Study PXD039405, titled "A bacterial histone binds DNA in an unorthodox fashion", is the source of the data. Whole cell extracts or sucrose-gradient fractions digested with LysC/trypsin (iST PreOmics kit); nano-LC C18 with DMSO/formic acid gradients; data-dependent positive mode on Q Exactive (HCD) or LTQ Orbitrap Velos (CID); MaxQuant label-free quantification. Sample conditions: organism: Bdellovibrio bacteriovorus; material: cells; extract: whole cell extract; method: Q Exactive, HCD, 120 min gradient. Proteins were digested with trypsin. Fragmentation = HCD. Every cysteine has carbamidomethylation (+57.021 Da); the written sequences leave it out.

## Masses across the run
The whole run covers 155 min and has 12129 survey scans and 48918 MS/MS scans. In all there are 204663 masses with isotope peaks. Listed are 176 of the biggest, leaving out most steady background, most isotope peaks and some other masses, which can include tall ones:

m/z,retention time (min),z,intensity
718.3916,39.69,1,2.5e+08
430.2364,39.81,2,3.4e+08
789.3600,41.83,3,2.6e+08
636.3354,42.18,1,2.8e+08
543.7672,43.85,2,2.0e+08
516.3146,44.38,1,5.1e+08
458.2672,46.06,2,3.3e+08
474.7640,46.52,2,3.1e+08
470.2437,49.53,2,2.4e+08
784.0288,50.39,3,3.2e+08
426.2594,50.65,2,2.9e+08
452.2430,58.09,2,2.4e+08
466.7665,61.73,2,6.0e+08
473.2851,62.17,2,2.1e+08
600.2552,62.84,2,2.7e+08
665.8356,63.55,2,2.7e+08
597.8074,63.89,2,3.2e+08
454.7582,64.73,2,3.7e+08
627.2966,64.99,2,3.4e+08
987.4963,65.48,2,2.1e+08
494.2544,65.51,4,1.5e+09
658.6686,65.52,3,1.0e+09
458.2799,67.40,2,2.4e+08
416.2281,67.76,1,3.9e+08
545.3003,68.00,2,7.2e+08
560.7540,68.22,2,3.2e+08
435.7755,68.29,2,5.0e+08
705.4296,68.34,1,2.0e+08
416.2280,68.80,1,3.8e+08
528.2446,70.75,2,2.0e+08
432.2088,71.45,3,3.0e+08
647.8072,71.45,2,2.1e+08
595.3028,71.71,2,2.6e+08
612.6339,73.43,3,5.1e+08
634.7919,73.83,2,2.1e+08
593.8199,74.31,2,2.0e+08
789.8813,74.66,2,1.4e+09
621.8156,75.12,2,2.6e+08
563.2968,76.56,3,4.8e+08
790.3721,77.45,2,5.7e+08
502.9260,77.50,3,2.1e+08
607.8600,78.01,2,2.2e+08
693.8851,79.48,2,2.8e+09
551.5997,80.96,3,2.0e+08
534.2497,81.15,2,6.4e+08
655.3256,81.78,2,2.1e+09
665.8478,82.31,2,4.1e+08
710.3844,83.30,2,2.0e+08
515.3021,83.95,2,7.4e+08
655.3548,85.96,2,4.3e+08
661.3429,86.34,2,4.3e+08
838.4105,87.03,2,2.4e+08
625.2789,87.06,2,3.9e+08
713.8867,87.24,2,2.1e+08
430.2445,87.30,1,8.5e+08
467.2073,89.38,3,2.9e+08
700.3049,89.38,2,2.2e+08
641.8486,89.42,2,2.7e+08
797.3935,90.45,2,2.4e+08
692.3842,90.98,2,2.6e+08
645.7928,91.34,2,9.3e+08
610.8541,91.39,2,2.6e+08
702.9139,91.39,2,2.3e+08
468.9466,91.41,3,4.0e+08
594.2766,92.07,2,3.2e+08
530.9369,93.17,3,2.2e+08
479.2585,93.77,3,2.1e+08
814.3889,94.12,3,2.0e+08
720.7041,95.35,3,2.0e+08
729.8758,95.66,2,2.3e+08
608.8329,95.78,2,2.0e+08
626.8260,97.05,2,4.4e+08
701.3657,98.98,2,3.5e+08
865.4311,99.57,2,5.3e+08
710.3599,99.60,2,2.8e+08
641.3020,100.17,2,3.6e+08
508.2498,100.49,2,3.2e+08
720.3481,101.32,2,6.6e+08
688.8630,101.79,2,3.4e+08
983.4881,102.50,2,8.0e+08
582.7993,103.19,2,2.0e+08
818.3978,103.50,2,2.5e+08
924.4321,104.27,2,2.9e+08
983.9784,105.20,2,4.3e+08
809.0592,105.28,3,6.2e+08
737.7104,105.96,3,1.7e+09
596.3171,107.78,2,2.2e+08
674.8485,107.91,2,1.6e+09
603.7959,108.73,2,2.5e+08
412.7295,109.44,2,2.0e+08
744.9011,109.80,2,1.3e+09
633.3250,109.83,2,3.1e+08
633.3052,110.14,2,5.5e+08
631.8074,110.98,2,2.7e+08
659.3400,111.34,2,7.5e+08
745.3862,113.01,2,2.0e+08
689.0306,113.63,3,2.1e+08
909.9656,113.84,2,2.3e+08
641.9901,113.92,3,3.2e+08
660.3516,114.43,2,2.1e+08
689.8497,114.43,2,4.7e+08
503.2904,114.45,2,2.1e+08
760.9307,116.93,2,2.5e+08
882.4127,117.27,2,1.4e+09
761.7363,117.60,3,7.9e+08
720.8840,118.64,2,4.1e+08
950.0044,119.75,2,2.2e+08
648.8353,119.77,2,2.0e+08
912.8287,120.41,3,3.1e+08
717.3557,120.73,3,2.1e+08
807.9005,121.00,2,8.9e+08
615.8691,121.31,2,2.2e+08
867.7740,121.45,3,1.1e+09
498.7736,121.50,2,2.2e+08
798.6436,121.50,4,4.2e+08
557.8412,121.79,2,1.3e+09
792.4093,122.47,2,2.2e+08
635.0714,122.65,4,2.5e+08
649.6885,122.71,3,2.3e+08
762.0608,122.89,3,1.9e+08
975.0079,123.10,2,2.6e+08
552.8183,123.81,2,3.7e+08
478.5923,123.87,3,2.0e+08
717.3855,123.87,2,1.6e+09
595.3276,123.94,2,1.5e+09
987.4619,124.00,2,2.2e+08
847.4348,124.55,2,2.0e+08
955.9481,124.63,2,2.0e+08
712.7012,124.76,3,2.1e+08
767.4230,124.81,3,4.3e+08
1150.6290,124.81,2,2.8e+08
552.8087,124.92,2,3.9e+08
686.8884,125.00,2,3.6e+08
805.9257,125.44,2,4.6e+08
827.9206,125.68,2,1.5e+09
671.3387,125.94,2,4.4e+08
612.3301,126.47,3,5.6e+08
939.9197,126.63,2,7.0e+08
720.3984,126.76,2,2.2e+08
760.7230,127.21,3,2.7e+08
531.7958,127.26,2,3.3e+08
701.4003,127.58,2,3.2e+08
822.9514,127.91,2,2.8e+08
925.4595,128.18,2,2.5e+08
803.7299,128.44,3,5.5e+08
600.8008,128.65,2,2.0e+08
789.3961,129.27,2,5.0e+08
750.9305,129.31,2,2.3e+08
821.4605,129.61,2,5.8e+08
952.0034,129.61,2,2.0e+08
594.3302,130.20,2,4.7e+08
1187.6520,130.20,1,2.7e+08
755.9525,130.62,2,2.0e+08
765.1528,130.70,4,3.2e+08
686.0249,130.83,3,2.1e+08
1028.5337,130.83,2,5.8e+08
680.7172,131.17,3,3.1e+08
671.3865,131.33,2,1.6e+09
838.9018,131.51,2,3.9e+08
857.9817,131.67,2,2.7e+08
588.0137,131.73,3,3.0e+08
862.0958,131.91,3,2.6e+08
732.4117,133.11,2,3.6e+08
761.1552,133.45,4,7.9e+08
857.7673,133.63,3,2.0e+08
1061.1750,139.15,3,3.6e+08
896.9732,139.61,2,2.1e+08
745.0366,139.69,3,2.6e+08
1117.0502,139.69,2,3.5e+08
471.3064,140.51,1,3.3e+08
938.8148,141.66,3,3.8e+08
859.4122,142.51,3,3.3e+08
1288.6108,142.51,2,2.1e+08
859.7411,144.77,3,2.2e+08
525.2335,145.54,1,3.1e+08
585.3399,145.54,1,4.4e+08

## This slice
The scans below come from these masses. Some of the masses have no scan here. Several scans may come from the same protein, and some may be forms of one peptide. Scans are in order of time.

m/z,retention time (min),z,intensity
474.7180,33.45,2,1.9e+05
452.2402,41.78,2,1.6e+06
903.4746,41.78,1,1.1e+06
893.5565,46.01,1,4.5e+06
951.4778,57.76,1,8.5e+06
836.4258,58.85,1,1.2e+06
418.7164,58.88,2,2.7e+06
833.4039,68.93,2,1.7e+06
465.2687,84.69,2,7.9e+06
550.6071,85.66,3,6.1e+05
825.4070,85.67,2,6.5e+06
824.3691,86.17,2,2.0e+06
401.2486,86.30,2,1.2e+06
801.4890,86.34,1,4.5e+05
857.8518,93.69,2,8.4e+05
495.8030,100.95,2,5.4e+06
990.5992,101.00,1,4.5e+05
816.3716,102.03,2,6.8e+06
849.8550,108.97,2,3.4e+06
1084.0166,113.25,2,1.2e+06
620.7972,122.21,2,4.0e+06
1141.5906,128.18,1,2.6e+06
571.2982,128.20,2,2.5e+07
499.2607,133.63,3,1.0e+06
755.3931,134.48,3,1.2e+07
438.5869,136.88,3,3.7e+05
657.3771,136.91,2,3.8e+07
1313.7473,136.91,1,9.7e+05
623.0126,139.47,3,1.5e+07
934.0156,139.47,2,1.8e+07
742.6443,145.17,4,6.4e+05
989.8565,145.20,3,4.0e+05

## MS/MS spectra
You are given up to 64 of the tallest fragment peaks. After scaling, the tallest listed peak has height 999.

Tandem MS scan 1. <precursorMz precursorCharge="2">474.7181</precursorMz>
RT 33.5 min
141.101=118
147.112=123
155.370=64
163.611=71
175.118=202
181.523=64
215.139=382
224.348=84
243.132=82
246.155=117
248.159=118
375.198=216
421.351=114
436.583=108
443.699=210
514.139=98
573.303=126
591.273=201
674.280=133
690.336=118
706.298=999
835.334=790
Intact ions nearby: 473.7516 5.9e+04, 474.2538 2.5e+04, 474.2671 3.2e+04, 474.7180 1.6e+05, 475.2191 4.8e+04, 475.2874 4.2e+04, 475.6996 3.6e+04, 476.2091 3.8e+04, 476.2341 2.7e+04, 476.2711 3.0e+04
Peak annotations: {"175.12": "y1", "246.16": "y2", "375.20": "y3", "591.27": "y5", "706.30": "y6", "835.33": "y7", "243.13": "b2", "215.14": "a2"}
Peptide call: IEDTDEAR
ID confidence: 99%
Source protein: Glutamate--tRNA ligase (gltX, Q6MKR6)

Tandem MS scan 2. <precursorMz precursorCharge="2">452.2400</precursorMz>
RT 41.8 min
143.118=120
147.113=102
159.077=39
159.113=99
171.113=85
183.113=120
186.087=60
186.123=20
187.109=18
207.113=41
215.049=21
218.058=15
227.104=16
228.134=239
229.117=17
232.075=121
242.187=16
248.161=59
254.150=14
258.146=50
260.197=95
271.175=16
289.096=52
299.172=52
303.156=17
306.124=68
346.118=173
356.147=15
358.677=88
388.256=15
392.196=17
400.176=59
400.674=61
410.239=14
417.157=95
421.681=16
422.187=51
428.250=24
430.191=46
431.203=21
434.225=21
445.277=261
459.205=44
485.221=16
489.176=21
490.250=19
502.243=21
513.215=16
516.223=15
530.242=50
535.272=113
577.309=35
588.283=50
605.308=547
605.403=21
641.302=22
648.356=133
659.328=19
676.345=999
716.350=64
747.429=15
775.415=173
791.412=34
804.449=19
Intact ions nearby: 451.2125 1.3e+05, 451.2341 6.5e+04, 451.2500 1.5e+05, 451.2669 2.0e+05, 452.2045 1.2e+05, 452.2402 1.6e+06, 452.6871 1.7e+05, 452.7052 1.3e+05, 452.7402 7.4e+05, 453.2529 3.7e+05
Peak annotations: {"147.11": "y1", "260.20": "y2", "388.26": "y3", "445.28": "y4", "605.31": "y5", "303.16": "y5^2+", "676.35": "y6", "775.42": "y7", "228.13": "b3", "299.17": "b4", "459.21": "b5", "516.22": "b6", "242.19": "y2-H2O", "428.25": "y4-NH3", "588.28": "y5-NH3", "271.18": "a4", "143.12": "int. AV-CO", "171.11": "int. AV", "186.09": "int. GQ", "218.06": "int. CG", "232.08": "int. AC", "289.10": "int. ACG", "346.12": "int. CGQ", "417.16": "int. ACGQ"}
Peptide call: GAVACGQLK
ID confidence: 99%
Source protein: Glutamate--tRNA ligase (gltX, Q6MKR6)

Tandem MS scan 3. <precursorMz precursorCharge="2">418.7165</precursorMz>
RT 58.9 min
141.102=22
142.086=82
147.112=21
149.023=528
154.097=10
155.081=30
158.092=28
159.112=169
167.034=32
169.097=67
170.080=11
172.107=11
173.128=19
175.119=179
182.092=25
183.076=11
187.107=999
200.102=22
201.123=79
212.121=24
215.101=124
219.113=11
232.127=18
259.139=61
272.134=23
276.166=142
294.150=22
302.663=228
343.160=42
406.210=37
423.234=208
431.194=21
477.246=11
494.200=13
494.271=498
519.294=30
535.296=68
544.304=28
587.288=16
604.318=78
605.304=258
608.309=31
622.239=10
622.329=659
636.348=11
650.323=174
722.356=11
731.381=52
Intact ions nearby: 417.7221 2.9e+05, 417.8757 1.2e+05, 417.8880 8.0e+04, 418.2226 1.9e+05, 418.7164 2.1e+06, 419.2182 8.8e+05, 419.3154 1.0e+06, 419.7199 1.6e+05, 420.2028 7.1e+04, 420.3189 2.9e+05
Peak annotations: {"175.12": "y1", "276.17": "y2", "423.23": "y3", "494.27": "y4", "622.33": "y5", "215.10": "b2", "343.16": "b3", "158.09": "y1-NH3", "259.14": "y2-NH3", "406.21": "y3-NH3", "477.25": "y4-NH3", "604.32": "y5-H2O", "605.30": "y5-NH3", "302.66": "y5-H2O^2+", "187.11": "a2", "172.11": "int. QA-CO", "200.10": "int. QA", "219.11": "int. AF"}
Peptide call: DVQAFTR
ID confidence: 98%
Source protein: NADH-quinone oxidoreductase subunit J (nuoJ, Q6MGN4)

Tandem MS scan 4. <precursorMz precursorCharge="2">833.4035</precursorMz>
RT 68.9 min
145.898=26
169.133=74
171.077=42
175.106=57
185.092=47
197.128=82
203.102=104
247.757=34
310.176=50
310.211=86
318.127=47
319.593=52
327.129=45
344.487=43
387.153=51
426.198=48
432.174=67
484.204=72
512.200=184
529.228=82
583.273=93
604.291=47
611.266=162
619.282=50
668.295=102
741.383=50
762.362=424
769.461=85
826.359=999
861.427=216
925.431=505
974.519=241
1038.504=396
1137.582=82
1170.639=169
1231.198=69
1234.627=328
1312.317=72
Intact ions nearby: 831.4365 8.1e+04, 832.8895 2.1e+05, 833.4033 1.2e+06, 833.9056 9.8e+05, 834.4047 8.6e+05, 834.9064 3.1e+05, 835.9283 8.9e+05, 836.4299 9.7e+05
Peak annotations: {"611.27": "y5", "668.30": "y6", "826.36": "y8", "925.43": "y9", "1038.50": "y10", "1137.58": "y11", "1234.63": "y12", "203.10": "b2", "318.13": "b3", "432.17": "b4", "529.23": "b5", "741.38": "b7", "604.29": "y6-CH4SO", "762.36": "y8-CH4SO", "861.43": "y9-CH4SO", "974.52": "y10-CH4SO", "1170.64": "y12-CH4SO", "185.09": "b2-H2O", "512.20": "b5-NH3", "175.11": "a2", "169.13": "int. PV-CO", "197.13": "int. PV", "310.21": "int. PVL", "327.13": "int. DNP", "426.20": "int. DNPV"}
Peptide call: TTDNPVLVGTGM(+15.99)ESTK
ID confidence: 99%
Source protein: NADH-quinone oxidoreductase subunit J (nuoJ, Q6MGN4)

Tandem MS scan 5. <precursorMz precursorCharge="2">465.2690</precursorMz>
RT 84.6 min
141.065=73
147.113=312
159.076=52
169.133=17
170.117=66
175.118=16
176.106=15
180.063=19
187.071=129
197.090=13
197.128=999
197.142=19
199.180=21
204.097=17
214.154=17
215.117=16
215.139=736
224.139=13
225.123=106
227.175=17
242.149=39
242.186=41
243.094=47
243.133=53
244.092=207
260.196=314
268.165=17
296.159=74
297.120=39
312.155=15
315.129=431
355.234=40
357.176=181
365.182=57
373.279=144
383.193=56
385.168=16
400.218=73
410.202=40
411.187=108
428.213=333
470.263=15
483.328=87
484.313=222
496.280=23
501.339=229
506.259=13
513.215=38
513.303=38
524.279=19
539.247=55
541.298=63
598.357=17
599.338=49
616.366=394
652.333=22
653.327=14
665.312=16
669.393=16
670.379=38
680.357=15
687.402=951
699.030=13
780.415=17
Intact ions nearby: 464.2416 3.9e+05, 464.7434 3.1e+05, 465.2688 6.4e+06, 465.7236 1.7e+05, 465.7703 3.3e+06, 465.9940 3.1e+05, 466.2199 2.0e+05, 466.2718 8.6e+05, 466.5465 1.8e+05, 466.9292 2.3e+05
Peak annotations: {"147.11": "y1", "260.20": "y2", "373.28": "y3", "501.34": "y4", "616.37": "y5", "687.40": "y6", "243.13": "b2", "242.19": "y2-H2O", "483.33": "y4-H2O", "484.31": "y4-NH3", "598.36": "y5-H2O", "599.34": "y5-NH3", "669.39": "y6-H2O", "670.38": "y6-NH3", "225.12": "b2-H2O", "296.16": "b3-H2O", "411.19": "b4-H2O", "539.25": "b5-H2O", "652.33": "b6-H2O", "215.14": "a2", "159.08": "int. AD-CO", "187.07": "int. AD", "199.18": "int. LL-CO", "214.15": "int. QL-CO", "227.18": "int. LL", "242.15": "int. QL", "244.09": "int. DQ", "315.13": "int. ADQ", "355.23": "int. QLL", "357.18": "int. DQL", "428.21": "int. IADQ", "470.26": "int. DQLL"}
Peptide call: EIADQLLK
ID confidence: 50%
Alternative assignments: EIADQILK (prob. 50%)
Source protein: Glutamate--tRNA ligase (gltX, Q6MKR6)

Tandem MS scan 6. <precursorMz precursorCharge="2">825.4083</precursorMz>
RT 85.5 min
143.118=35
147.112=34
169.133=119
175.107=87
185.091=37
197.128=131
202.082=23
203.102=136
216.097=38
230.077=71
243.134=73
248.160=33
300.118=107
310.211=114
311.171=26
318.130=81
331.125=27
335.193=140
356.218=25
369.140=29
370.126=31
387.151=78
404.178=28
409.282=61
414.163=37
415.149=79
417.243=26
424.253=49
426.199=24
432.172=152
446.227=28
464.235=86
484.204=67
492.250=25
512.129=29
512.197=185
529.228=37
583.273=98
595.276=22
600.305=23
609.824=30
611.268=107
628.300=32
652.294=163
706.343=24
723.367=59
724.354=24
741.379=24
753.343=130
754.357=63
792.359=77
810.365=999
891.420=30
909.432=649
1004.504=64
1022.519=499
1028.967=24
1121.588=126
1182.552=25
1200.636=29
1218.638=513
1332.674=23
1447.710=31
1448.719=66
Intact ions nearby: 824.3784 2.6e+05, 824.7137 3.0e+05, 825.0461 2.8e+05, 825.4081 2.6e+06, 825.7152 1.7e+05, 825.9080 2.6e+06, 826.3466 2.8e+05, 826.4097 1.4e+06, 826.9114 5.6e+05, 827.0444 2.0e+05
Against scan 4, this peptide measures about 15.99 Da lighter. The peaks in common include that scan's b2, b3, b4, b5 and b7. Shifted by that mass: scan 4's y5 to 595.28, y6 to 652.29, y8 to 810.37, y9 to 909.43, y10 to 1022.52.
Peak annotations: {"147.11": "y1", "248.16": "y2", "335.19": "y3", "464.24": "y4", "595.28": "y5", "652.29": "y6", "753.34": "y7", "810.37": "y8", "909.43": "y9", "1022.52": "y10", "1121.59": "y11", "1218.64": "y12", "609.82": "y12^2+", "1332.67": "y13", "1447.71": "y14", "724.35": "y14^2+", "203.10": "b2", "318.13": "b3", "432.17": "b4", "529.23": "b5", "628.30": "b6", "741.38": "b7", "446.23": "y4-H2O", "792.36": "y8-H2O", "891.42": "y9-H2O", "1004.50": "y10-H2O", "1200.64": "y12-H2O", "185.09": "b2-H2O", "300.12": "b3-H2O", "414.16": "b4-H2O", "415.15": "b4-NH3", "512.20": "b5-NH3", "611.27": "b6-NH3", "723.37": "b7-H2O", "175.11": "a2", "404.18": "a4", "169.13": "int. PV-CO", "197.13": "int. PV", "202.08": "int. DN-CO", "216.10": "int. GTG", "230.08": "int. DN", "310.21": "int. PVL", "311.17": "int. NPV", "331.13": "int. TDN", "409.28": "int. PVLV", "424.25": "int. NPVL", "426.20": "int. DNPV"}
Peptide call: TTDNPVLVGTGMESTK
ID confidence: 99%
Source protein: NADH-quinone oxidoreductase subunit J (nuoJ, Q6MGN4)

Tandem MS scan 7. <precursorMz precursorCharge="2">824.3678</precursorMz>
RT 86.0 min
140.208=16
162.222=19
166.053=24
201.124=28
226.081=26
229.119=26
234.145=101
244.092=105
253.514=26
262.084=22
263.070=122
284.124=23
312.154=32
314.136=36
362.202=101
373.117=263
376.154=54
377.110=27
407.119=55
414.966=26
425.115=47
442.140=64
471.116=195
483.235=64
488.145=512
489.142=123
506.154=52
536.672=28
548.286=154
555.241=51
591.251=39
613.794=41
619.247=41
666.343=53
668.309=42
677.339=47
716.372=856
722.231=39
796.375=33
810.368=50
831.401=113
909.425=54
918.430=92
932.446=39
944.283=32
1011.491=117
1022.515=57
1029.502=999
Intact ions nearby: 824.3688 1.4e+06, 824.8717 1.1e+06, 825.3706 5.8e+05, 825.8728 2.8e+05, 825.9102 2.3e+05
Peak annotations: {"234.15": "y2", "362.20": "y3", "548.29": "y4", "716.37": "y6", "831.40": "y7", "932.45": "y8", "1029.50": "y9", "244.09": "b2", "506.15": "b4", "619.25": "b5", "1011.49": "y9-H2O", "226.08": "b2-H2O", "373.12": "b3-H2O", "488.15": "b4-H2O", "555.24": "b5-CH4SO", "201.12": "int. DL-CO", "229.12": "int. DL", "262.08": "int. NM(+15.99)", "263.07": "int. M(+15.99)D", "284.12": "int. DPA", "314.14": "int. PTD", "376.15": "int. M(+15.99)DL", "377.11": "int. NM(+15.99)D", "483.24": "int. PAWQ"}
Peptide call: ENM(+15.99)DLPTDPAWQSK
ID confidence: 99%
Source protein: Glutamate--tRNA ligase (gltX, Q6MKR6)

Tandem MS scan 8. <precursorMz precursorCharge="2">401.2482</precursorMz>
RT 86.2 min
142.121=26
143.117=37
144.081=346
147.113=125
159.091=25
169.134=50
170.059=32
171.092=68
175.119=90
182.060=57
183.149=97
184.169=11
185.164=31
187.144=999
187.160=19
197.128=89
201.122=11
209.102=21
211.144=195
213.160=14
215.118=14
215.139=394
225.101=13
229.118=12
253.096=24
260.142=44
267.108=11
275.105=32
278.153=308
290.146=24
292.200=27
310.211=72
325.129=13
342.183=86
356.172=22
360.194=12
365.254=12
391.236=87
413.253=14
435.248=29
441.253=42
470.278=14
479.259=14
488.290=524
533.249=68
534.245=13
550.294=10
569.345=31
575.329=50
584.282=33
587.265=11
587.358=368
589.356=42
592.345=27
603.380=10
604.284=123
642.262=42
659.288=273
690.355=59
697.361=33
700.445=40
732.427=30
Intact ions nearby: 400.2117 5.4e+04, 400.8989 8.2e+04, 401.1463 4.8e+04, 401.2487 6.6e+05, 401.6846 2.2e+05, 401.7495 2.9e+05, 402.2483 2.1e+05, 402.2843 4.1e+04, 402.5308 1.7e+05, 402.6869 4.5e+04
Peak annotations: {"147.11": "y1", "278.15": "y2", "391.24": "y3", "488.29": "y4", "587.36": "y5", "700.45": "y6", "215.14": "b2", "260.14": "y2-H2O", "470.28": "y4-H2O", "197.13": "b2-H2O", "187.14": "a2", "183.15": "int. PL-CO", "185.16": "int. LV-CO", "211.14": "int. PL", "213.16": "int. LV", "310.21": "int. LVP", "342.18": "int. PLM", "441.25": "int. VPLM"}
Peptide call: TLVPLMK
ID confidence: 99%
Source protein: Glutamate--tRNA ligase (gltX, Q6MKR6)

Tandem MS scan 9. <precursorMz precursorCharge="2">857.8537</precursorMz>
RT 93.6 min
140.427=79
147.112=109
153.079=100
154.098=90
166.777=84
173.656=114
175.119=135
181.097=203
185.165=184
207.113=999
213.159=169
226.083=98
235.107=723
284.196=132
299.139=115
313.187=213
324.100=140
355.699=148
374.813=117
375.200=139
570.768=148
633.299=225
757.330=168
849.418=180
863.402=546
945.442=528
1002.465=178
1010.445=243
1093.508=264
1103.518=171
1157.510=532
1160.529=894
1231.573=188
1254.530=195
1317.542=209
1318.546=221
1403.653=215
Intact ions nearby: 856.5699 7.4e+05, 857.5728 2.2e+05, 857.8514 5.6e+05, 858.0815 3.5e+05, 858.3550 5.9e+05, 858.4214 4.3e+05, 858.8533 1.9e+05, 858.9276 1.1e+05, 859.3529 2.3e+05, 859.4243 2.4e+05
Peak annotations: {"147.11": "y1", "633.30": "y5", "863.40": "y7", "1010.45": "y8", "1157.51": "y9", "1317.54": "y10", "235.11": "b2", "1093.51": "y9-CH4SO", "207.11": "a2", "1318.55": "y10 M+1"}
Peptide call: AYYCFM(+15.99)TEEDIEK
ID confidence: 99%
Source protein: Glutamate--tRNA ligase (gltX, Q6MKR6)

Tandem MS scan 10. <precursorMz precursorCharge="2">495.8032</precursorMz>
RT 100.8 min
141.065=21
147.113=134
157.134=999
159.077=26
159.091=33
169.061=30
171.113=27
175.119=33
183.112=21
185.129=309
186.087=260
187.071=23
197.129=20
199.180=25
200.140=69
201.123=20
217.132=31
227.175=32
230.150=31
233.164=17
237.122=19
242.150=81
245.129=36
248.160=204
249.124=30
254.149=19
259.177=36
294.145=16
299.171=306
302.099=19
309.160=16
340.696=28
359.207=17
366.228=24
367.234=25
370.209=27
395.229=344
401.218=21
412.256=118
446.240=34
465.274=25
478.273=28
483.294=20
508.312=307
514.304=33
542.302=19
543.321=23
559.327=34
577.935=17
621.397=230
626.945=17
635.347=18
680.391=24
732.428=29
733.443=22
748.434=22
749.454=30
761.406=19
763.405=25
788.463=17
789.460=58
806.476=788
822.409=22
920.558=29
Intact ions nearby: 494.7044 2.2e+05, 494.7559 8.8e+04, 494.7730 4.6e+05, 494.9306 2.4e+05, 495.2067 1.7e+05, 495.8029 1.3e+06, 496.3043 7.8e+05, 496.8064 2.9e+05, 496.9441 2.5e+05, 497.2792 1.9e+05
Peak annotations: {"147.11": "y1", "248.16": "y2", "395.23": "y3", "508.31": "y4", "621.40": "y5", "749.45": "y6", "806.48": "y7", "185.13": "b2", "242.15": "b3", "370.21": "b4", "483.29": "b5", "230.15": "y2-H2O", "732.43": "y6-NH3", "366.23": "y6-H2O^2+", "788.46": "y7-H2O", "157.13": "a2", "171.11": "int. LG", "186.09": "int. GQ", "199.18": "int. IL-CO", "227.18": "int. IL", "249.12": "int. FT", "299.17": "int. LGQ", "412.26": "int. LGQI"}
Peptide call: ALGQILFTK
ID confidence: 99%
Source protein: NADH-quinone oxidoreductase subunit J (nuoJ, Q6MGN4)

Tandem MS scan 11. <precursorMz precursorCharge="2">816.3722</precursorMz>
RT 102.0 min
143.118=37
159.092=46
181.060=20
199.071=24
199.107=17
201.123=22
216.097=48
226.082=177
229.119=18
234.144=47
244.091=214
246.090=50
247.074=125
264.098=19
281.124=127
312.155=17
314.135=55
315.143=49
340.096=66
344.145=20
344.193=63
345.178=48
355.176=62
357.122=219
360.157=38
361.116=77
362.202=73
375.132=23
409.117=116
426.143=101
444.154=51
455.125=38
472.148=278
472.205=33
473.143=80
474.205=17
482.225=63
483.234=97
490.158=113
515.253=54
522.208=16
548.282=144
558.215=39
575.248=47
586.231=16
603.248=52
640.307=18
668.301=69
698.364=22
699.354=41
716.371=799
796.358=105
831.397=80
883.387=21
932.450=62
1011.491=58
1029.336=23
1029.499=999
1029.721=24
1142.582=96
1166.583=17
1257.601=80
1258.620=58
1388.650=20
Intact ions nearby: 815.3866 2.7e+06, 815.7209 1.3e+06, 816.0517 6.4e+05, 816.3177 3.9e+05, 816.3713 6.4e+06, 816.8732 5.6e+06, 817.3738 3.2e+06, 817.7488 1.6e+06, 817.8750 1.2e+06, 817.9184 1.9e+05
Relative to scan 7, this peptide measures about 15.99 Da lighter. Recurring here: that scan's b2, y2, y3, y4, y6, y7, y8 and y9. Shifted by that mass: scan 7's b4 to 490.16, b5 to 603.25.
Peak annotations: {"234.14": "y2", "362.20": "y3", "548.28": "y4", "716.37": "y6", "831.40": "y7", "932.45": "y8", "1029.50": "y9", "515.25": "y9^2+", "1142.58": "y10", "1257.60": "y11", "1388.65": "y12", "244.09": "b2", "375.13": "b3", "490.16": "b4", "603.25": "b5", "344.19": "y3-H2O", "345.18": "y3-NH3", "698.36": "y6-H2O", "1011.49": "y9-H2O", "226.08": "b2-H2O", "357.12": "b3-H2O", "472.15": "b4-H2O", "216.10": "a2", "575.25": "a5", "199.11": "int. PT", "201.12": "int. DL-CO", "229.12": "int. DL", "246.09": "int. NM", "247.07": "int. MD", "314.14": "int. PTD", "315.14": "int. WQ", "355.18": "int. PAW", "360.16": "int. MDL", "361.12": "int. NMD", "474.21": "int. NMDL", "482.23": "int. PTDPA", "483.23": "int. PAWQ", "668.30": "int. PTDPAW", "159.09": "immonium W"}
Peptide call: ENMDLPTDPAWQSK
ID confidence: 99%
Source protein: Glutamate--tRNA ligase (gltX, Q6MKR6)

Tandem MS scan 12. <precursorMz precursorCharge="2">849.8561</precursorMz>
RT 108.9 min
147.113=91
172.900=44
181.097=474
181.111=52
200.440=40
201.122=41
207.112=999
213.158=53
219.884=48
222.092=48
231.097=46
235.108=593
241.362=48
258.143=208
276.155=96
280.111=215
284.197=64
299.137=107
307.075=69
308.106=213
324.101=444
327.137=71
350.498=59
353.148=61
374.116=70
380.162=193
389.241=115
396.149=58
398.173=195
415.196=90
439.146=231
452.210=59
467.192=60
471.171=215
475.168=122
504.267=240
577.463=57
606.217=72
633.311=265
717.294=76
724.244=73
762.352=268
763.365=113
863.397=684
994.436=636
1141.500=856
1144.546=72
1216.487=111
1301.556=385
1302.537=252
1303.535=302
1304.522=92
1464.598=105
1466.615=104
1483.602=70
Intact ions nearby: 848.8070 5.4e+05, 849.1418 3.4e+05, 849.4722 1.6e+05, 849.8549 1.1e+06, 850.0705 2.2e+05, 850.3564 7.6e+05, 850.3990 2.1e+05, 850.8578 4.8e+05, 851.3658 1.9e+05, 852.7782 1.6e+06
Compared with scan 9, the neutral mass is about 16.00 Da lighter. Recurring here: scan 9's b2, y1, y5 and y7. Moved by the same mass: that scan's y8 to 994.44, y9 to 1141.50, y10 to 1301.56.
Peak annotations: {"147.11": "y1", "276.16": "y2", "389.24": "y3", "504.27": "y4", "633.31": "y5", "762.35": "y6", "863.40": "y7", "994.44": "y8", "1141.50": "y9", "1301.56": "y10", "1464.60": "y11", "235.11": "b2", "398.17": "b3", "258.14": "y2-H2O", "380.16": "b3-H2O", "207.11": "a2", "231.10": "int. TE", "280.11": "int. CF-CO", "299.14": "int. YY-CO", "308.11": "int. CF", "324.10": "int. YC", "327.14": "int. YY", "439.15": "int. CFM", "471.17": "int. YCF", "475.17": "int. TEED"}
Peptide call: AYYCFMTEEDIEK
ID confidence: 99%
Source protein: Glutamate--tRNA ligase (gltX, Q6MKR6)

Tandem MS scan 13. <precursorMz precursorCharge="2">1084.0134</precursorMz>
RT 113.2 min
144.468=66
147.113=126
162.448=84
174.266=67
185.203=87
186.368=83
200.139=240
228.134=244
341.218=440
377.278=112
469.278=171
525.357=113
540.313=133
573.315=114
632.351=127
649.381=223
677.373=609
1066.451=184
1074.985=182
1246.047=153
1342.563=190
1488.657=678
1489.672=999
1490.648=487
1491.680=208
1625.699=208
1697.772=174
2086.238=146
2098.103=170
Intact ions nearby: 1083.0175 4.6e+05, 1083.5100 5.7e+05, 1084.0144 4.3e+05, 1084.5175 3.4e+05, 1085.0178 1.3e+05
Peak annotations: {"147.11": "y1", "1488.66": "y12", "228.13": "b2", "341.22": "b3", "469.28": "b4", "540.31": "b5", "677.37": "b6", "200.14": "a2", "649.38": "a6", "1489.67": "y12 M+1"}
Peptide call: NLLQAHPSDYMTEEEFLK via the M+2 peak
ID confidence: 90%
Source protein: Glutamate--tRNA ligase (gltX, Q6MKR6)

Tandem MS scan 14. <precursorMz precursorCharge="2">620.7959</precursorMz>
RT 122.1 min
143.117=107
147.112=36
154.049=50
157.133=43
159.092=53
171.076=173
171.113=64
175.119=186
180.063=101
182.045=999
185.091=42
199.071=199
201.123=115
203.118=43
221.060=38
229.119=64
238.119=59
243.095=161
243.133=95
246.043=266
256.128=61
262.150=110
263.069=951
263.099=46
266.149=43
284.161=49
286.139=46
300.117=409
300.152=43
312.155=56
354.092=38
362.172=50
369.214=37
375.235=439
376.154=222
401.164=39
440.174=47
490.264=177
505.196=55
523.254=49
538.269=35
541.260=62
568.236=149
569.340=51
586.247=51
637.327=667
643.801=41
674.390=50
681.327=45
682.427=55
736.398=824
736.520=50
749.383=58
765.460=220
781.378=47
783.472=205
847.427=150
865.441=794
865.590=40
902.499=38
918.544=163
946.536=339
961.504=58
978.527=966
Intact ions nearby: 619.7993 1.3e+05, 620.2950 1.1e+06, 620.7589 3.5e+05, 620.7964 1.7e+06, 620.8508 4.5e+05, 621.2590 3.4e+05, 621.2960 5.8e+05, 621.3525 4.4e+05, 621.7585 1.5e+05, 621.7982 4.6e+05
Peak annotations: {"175.12": "y1", "262.15": "y2", "375.24": "y3", "490.26": "y4", "637.33": "y5", "736.40": "y6", "865.44": "y7", "978.53": "y8", "263.07": "b2", "376.15": "b3", "505.20": "b4", "847.43": "y7-H2O", "961.50": "y8-NH3", "199.07": "b2-CH4SO", "312.16": "b3-CH4SO", "201.12": "int. IS", "229.12": "int. EV", "243.13": "int. LE", "362.17": "int. VFD"}
Peptide call: DM(+15.99)LEVFDISR
ID confidence: 99%
Source protein: Glutamate--tRNA ligase (gltX, Q6MKR6)

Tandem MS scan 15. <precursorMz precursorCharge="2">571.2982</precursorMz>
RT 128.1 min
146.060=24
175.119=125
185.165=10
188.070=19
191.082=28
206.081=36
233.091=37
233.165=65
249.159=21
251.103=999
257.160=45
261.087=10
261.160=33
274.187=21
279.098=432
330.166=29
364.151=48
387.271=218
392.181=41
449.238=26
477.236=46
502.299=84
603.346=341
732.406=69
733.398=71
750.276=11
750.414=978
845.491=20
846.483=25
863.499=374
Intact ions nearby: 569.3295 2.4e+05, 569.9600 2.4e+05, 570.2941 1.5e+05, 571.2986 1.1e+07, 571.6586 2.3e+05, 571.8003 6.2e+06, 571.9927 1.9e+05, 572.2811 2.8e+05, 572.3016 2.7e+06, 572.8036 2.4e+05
Peak annotations: {"175.12": "y1", "274.19": "y2", "387.27": "y3", "502.30": "y4", "603.35": "y5", "750.41": "y6", "863.50": "y7", "279.10": "b2", "392.18": "b3", "257.16": "y2-NH3", "732.41": "y6-H2O", "845.49": "y7-H2O", "261.09": "b2-H2O", "251.10": "a2", "233.17": "int. IF-CO", "261.16": "int. IF", "330.17": "int. TDL", "364.15": "int. FTD", "477.24": "int. IFTD"}
Peptide call: DYIFTDLVR
ID confidence: 99%
Source protein: Glutamate--tRNA ligase (gltX, Q6MKR6)

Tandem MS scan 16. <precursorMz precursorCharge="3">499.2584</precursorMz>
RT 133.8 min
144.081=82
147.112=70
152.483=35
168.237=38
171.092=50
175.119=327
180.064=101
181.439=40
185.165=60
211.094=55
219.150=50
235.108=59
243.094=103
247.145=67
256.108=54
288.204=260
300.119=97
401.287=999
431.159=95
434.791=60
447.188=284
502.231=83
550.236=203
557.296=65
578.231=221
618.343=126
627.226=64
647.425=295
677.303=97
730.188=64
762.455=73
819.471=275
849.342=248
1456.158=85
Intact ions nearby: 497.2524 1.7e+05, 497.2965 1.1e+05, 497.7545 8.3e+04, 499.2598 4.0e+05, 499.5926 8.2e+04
Peak annotations: {"175.12": "y1", "288.20": "y2", "401.29": "y3", "647.43": "y5", "762.46": "y6", "819.47": "y7", "447.19": "b4", "578.23": "b5", "677.30": "b6", "849.34": "b8", "550.24": "a5", "219.15": "int. FV-CO", "247.15": "int. FV", "300.12": "int. PSD", "431.16": "int. PSDM"}
Peptide call: FPSDMVGDFVLLR
ID confidence: 99%
Source protein: Glutamate--tRNA ligase (gltX, Q6MKR6)

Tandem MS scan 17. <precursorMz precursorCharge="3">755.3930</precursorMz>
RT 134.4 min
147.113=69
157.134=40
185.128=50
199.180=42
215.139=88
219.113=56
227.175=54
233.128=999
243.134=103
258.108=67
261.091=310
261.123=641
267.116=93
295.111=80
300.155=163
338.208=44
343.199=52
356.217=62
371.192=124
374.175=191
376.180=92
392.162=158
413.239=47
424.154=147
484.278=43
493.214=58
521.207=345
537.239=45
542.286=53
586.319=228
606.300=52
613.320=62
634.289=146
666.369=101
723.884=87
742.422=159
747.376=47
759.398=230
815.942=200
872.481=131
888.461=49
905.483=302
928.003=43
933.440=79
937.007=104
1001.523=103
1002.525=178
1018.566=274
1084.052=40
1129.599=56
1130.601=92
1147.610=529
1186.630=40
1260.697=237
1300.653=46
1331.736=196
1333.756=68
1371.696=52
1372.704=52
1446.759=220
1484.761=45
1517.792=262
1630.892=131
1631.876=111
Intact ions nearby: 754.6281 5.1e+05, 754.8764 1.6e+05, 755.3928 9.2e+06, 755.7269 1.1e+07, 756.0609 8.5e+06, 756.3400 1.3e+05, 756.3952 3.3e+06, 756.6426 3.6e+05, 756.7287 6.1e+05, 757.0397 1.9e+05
Peak annotations: {"147.11": "y1", "376.18": "y3", "586.32": "y5", "742.42": "y6", "905.48": "y7", "1018.57": "y8", "1147.61": "y9", "1260.70": "y10", "1331.74": "y11", "666.37": "y11^2+", "1446.76": "y12", "723.88": "y12^2+", "1517.79": "y13", "759.40": "y13^2+", "1630.89": "y14", "815.94": "y14^2+", "872.48": "y15^2+", "937.01": "y16^2+", "1002.53": "y17^2+", "1084.05": "y18^2+", "261.12": "b2", "392.16": "b3", "521.21": "b4", "634.29": "b5", "747.38": "b6", "933.44": "b8", "888.46": "b15^2+", "1129.60": "y9-H2O", "928.00": "y16-H2O^2+", "233.13": "a2", "493.21": "a4", "606.30": "a5", "157.13": "int. LA-CO", "185.13": "int. LA", "199.18": "int. IL-CO", "215.14": "int. EI-CO", "227.18": "int. IL", "243.13": "int. EI", "258.11": "int. ADA", "261.09": "int. ME", "267.12": "int. YM-CO", "295.11": "int. YM", "300.16": "int. LAD", "338.21": "int. EIL-H2O", "356.22": "int. EIL", "371.19": "int. LADA", "374.18": "int. MEI", "413.24": "int. ILAD", "424.15": "int. YME", "537.24": "int. YMEI"}
Peptide call: PYMEILADAIELYRPLNDK
ID confidence: 99%
Source protein: Glutamate--tRNA ligase (gltX, Q6MKR6)

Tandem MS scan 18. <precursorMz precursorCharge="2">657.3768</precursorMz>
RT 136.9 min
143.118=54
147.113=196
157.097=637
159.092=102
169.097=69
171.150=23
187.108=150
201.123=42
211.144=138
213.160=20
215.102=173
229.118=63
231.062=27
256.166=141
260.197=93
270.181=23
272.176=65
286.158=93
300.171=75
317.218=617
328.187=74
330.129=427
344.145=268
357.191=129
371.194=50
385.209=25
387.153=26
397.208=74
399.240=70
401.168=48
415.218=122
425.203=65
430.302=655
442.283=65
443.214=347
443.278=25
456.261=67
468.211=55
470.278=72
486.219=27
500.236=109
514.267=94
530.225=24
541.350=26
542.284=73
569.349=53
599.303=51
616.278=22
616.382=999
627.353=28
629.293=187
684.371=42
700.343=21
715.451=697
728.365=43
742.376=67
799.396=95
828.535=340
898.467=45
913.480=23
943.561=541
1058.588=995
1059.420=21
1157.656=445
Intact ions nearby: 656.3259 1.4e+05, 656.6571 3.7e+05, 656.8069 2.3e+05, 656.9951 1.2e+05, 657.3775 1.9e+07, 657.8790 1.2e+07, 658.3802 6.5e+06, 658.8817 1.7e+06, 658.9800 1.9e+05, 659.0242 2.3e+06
Peak annotations: {"147.11": "y1", "260.20": "y2", "317.22": "y3", "430.30": "y4", "616.38": "y5", "715.45": "y6", "828.54": "y7", "943.56": "y8", "1058.59": "y9", "1157.66": "y10", "157.10": "b2", "256.17": "b3", "371.19": "b4", "486.22": "b5", "599.30": "b6", "468.21": "b5-H2O", "187.11": "int. VD-CO", "201.12": "int. DL-CO", "213.16": "int. LV", "215.10": "int. VD", "229.12": "int. DL", "231.06": "int. DD", "272.18": "int. WL-CO", "300.17": "int. WL", "328.19": "int. DLV", "330.13": "int. VDD", "344.15": "int. DDL", "357.19": "int. WLG", "399.24": "int. LVW", "443.21": "int. VDDL", "456.26": "int. VWLG", "470.28": "int. WLGL", "514.27": "int. DLVW", "159.09": "immonium W"}
Peptide call: GVVDDLVWLGLK
ID confidence: 99%
Source protein: Glutamate--tRNA ligase (gltX, Q6MKR6)

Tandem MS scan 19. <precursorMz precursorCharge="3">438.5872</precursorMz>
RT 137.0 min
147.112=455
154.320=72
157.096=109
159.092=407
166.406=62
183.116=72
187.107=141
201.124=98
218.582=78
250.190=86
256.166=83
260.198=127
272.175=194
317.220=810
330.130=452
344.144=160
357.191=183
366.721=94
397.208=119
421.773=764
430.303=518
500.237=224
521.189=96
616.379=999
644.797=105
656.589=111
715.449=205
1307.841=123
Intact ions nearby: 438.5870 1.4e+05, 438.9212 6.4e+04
The same neutral mass as scan 18, in a different charge state and at about the same time. The peaks in common include that scan's b2, b3, y1, y2, y3, y4, y5 and y6.
Peak annotations: {"147.11": "y1", "260.20": "y2", "317.22": "y3", "430.30": "y4", "616.38": "y5", "715.45": "y6", "157.10": "b2", "256.17": "b3", "330.13": "int. VDD", "344.14": "int. DDL", "357.19": "int. WLG", "159.09": "immonium W"}
Peptide call: GVVDDLVWLGLK
ID confidence: 99%
Source protein: Glutamate--tRNA ligase (gltX, Q6MKR6)

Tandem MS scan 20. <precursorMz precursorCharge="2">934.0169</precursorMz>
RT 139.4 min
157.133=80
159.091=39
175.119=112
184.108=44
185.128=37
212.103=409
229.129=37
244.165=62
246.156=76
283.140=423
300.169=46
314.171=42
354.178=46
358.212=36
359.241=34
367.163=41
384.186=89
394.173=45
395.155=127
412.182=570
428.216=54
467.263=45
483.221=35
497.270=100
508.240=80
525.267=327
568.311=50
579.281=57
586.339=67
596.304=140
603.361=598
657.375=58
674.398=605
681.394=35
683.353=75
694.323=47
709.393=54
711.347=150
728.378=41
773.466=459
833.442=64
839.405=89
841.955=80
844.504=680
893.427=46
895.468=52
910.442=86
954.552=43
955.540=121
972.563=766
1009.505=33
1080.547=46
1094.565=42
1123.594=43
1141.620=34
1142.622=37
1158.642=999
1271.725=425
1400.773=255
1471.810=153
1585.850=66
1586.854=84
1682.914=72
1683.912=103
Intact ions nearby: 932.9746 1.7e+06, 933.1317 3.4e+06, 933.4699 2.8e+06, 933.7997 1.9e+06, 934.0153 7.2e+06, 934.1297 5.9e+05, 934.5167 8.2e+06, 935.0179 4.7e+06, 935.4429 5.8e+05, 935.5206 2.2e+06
Peak annotations: {"175.12": "y1", "246.16": "y2", "359.24": "y3", "603.36": "y5", "674.40": "y6", "773.47": "y7", "844.50": "y8", "972.56": "y9", "1158.64": "y10", "1271.73": "y11", "1400.77": "y12", "1471.81": "y13", "1585.85": "y14", "1682.91": "y15", "841.96": "y15^2+", "185.13": "b2", "467.26": "b5", "596.30": "b6", "709.39": "b7", "895.47": "b8", "1094.57": "b10", "229.13": "y2-NH3", "586.34": "y5-NH3", "657.38": "y6-NH3", "955.54": "y9-NH3", "1141.62": "y10-NH3", "833.44": "y15-NH3^2+", "579.28": "b6-NH3", "157.13": "a2", "568.31": "a6", "681.39": "a7", "184.11": "int. PN-CO", "212.10": "int. PN", "283.14": "int. PNA", "300.17": "int. LW", "314.17": "int. AEL", "358.21": "int. PFL", "412.18": "int. PNAE", "428.22": "int. NAEL", "525.27": "int. PNAEL", "711.35": "int. PNAELW", "159.09": "immonium W", "1142.62": "y10-NH3 M+1", "1586.85": "y14 M+1", "1683.91": "y15 M+1"}
Peptide call: ALPNAELWQAVAPFLAR
ID confidence: 99%
Source protein: Glutamate--tRNA ligase (gltX, Q6MKR6)

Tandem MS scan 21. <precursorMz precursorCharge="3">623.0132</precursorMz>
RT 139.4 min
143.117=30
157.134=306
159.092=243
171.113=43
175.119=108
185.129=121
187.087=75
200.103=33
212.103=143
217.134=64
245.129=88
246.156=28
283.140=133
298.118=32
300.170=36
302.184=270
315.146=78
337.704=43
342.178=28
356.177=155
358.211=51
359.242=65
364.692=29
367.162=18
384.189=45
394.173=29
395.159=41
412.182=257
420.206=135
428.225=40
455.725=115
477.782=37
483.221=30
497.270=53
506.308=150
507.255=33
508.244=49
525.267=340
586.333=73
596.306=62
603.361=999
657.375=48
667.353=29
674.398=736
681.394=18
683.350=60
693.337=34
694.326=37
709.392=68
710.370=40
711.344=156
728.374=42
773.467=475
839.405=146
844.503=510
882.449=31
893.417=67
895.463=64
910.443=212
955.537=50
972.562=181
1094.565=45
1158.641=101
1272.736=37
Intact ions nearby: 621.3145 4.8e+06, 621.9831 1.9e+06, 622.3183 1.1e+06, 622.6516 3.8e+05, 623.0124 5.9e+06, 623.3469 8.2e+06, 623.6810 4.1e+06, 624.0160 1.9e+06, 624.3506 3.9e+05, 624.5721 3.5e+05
Same neutral mass as scan 20, in a different charge state and at about the same time. The peaks in common include scan 20's y2, y3, y5, y6, y7, y8, y9 and y10.
Peak annotations: {"175.12": "y1", "246.16": "y2", "359.24": "y3", "506.31": "y4", "603.36": "y5", "302.18": "y5^2+", "674.40": "y6", "337.70": "y6^2+", "773.47": "y7", "844.50": "y8", "972.56": "y9", "1158.64": "y10", "185.13": "b2", "596.31": "b6", "709.39": "b7", "895.46": "b8", "1094.57": "b10", "586.33": "y5-NH3", "657.38": "y6-NH3", "955.54": "y9-NH3", "157.13": "a2", "681.39": "a7", "143.12": "int. AV-CO", "171.11": "int. AV", "200.10": "int. QA", "212.10": "int. PN", "217.13": "int. PF-CO", "245.13": "int. PF", "283.14": "int. PNA", "300.17": "int. LW", "315.15": "int. WQ", "358.21": "int. PFL", "412.18": "int. PNAE", "525.27": "int. PNAEL", "711.34": "int. PNAELW", "159.09": "immonium W"}
Peptide call: ALPNAELWQAVAPFLAR
ID confidence: 85%
Alternative assignments: ALPNEALWQAVAPFLAR (prob. 10%)
Source protein: Glutamate--tRNA ligase (gltX, Q6MKR6)

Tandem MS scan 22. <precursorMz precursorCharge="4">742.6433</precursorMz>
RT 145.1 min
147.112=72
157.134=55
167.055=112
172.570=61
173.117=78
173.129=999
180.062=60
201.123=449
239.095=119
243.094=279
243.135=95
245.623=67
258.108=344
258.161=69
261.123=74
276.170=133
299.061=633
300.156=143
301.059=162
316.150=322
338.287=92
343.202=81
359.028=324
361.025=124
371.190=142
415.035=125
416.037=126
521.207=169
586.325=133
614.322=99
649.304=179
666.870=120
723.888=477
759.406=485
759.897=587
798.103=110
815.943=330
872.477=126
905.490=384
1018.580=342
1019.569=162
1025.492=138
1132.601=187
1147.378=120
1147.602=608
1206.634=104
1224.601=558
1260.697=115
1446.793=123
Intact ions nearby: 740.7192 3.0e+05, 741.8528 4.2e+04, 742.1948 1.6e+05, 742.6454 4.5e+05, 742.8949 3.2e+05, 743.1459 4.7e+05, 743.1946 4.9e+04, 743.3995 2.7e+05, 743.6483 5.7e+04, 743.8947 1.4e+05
Against scan 17, the neutral mass is about 703.39 Da heavier. Shared peaks include that scan's y7, y8, y9, y10, y12^2+, y13^2+, y14^2+ and y15^2+. Shifted by that mass: scan 17's b4 to 1224.60 (b10 here).
Peak annotations: {"147.11": "y1", "586.33": "y5", "905.49": "y7", "1018.58": "y8", "1147.60": "y9", "1260.70": "y10", "723.89": "y12^2+", "759.41": "y13^2+", "815.94": "y14^2+", "872.48": "y15^2+", "1132.60": "y19^2+", "798.10": "y20^3+", "201.12": "b2", "316.15": "b3", "1224.60": "b10", "173.13": "a2", "243.14": "int. EI", "258.11": "int. ADA", "261.12": "int. PY", "276.17": "int. FK", "300.16": "int. LAD", "521.21": "int. PYME"}
Peptide call: SLDLFKPYMEILADAIELYRPLNDK
ID confidence: 99%
Source protein: Glutamate--tRNA ligase (gltX, Q6MKR6)

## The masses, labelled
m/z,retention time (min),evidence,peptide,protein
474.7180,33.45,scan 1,IEDTDEAR,gltX
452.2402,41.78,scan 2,GAVACGQLK,gltX
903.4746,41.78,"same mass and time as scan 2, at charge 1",GAVACGQLK,gltX
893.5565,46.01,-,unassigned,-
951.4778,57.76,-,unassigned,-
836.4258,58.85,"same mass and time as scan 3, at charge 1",DVQAFTR,nuoJ
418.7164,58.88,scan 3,DVQAFTR,nuoJ
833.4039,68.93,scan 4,TTDNPVLVGTGM(+15.99)ESTK,nuoJ
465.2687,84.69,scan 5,EIADQLLK (I or L uncertain),gltX
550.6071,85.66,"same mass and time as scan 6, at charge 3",TTDNPVLVGTGMESTK,nuoJ
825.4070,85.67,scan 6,TTDNPVLVGTGMESTK,nuoJ
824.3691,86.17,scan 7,ENM(+15.99)DLPTDPAWQSK,gltX
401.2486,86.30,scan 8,TLVPLMK,gltX
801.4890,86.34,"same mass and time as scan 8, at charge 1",TLVPLMK,gltX
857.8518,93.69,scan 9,AYYCFM(+15.99)TEEDIEK,gltX
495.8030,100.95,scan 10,ALGQILFTK,nuoJ
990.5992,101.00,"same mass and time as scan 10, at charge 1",ALGQILFTK,nuoJ
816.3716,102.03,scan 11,ENMDLPTDPAWQSK,gltX
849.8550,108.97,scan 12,AYYCFMTEEDIEK,gltX
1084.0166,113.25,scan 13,NLLQAHPSDYMTEEEFLK via the M+2 peak,gltX
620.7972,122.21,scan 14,DM(+15.99)LEVFDISR,gltX
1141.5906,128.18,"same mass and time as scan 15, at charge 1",DYIFTDLVR,gltX
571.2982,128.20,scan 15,DYIFTDLVR,gltX
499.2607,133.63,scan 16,FPSDMVGDFVLLR,gltX
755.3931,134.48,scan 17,PYMEILADAIELYRPLNDK,gltX
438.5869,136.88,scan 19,GVVDDLVWLGLK,gltX
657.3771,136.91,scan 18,GVVDDLVWLGLK,gltX
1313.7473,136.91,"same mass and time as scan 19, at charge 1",GVVDDLVWLGLK,gltX
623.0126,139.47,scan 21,ALPNAELWQAVAPFLAR,gltX
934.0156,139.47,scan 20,ALPNAELWQAVAPFLAR,gltX
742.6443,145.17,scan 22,SLDLFKPYMEILADAIELYRPLNDK,gltX
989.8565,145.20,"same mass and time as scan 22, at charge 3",SLDLFKPYMEILADAIELYRPLNDK,gltX

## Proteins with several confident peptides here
- Scans 1, 2, 5, 7, 8, 9, 11, 12, 13, 14, 15, 16, 17, 18, 19, 20, 21 and 22: 14 peptides of Glutamate--tRNA ligase (gltX, Q6MKR6). These scans cover residues 47-54, 62-73, 103-110, 114-126, 171-179, 184-196, 265-273, 304-313, 336-391, 417-434 and 469-475 of its 490 residues.
- Scans 3, 4, 6 and 10: 3 peptides of NADH-quinone oxidoreductase subunit J (nuoJ, Q6MGN4). These scans cover residues 82-88 and 122-146 of its 178 residues.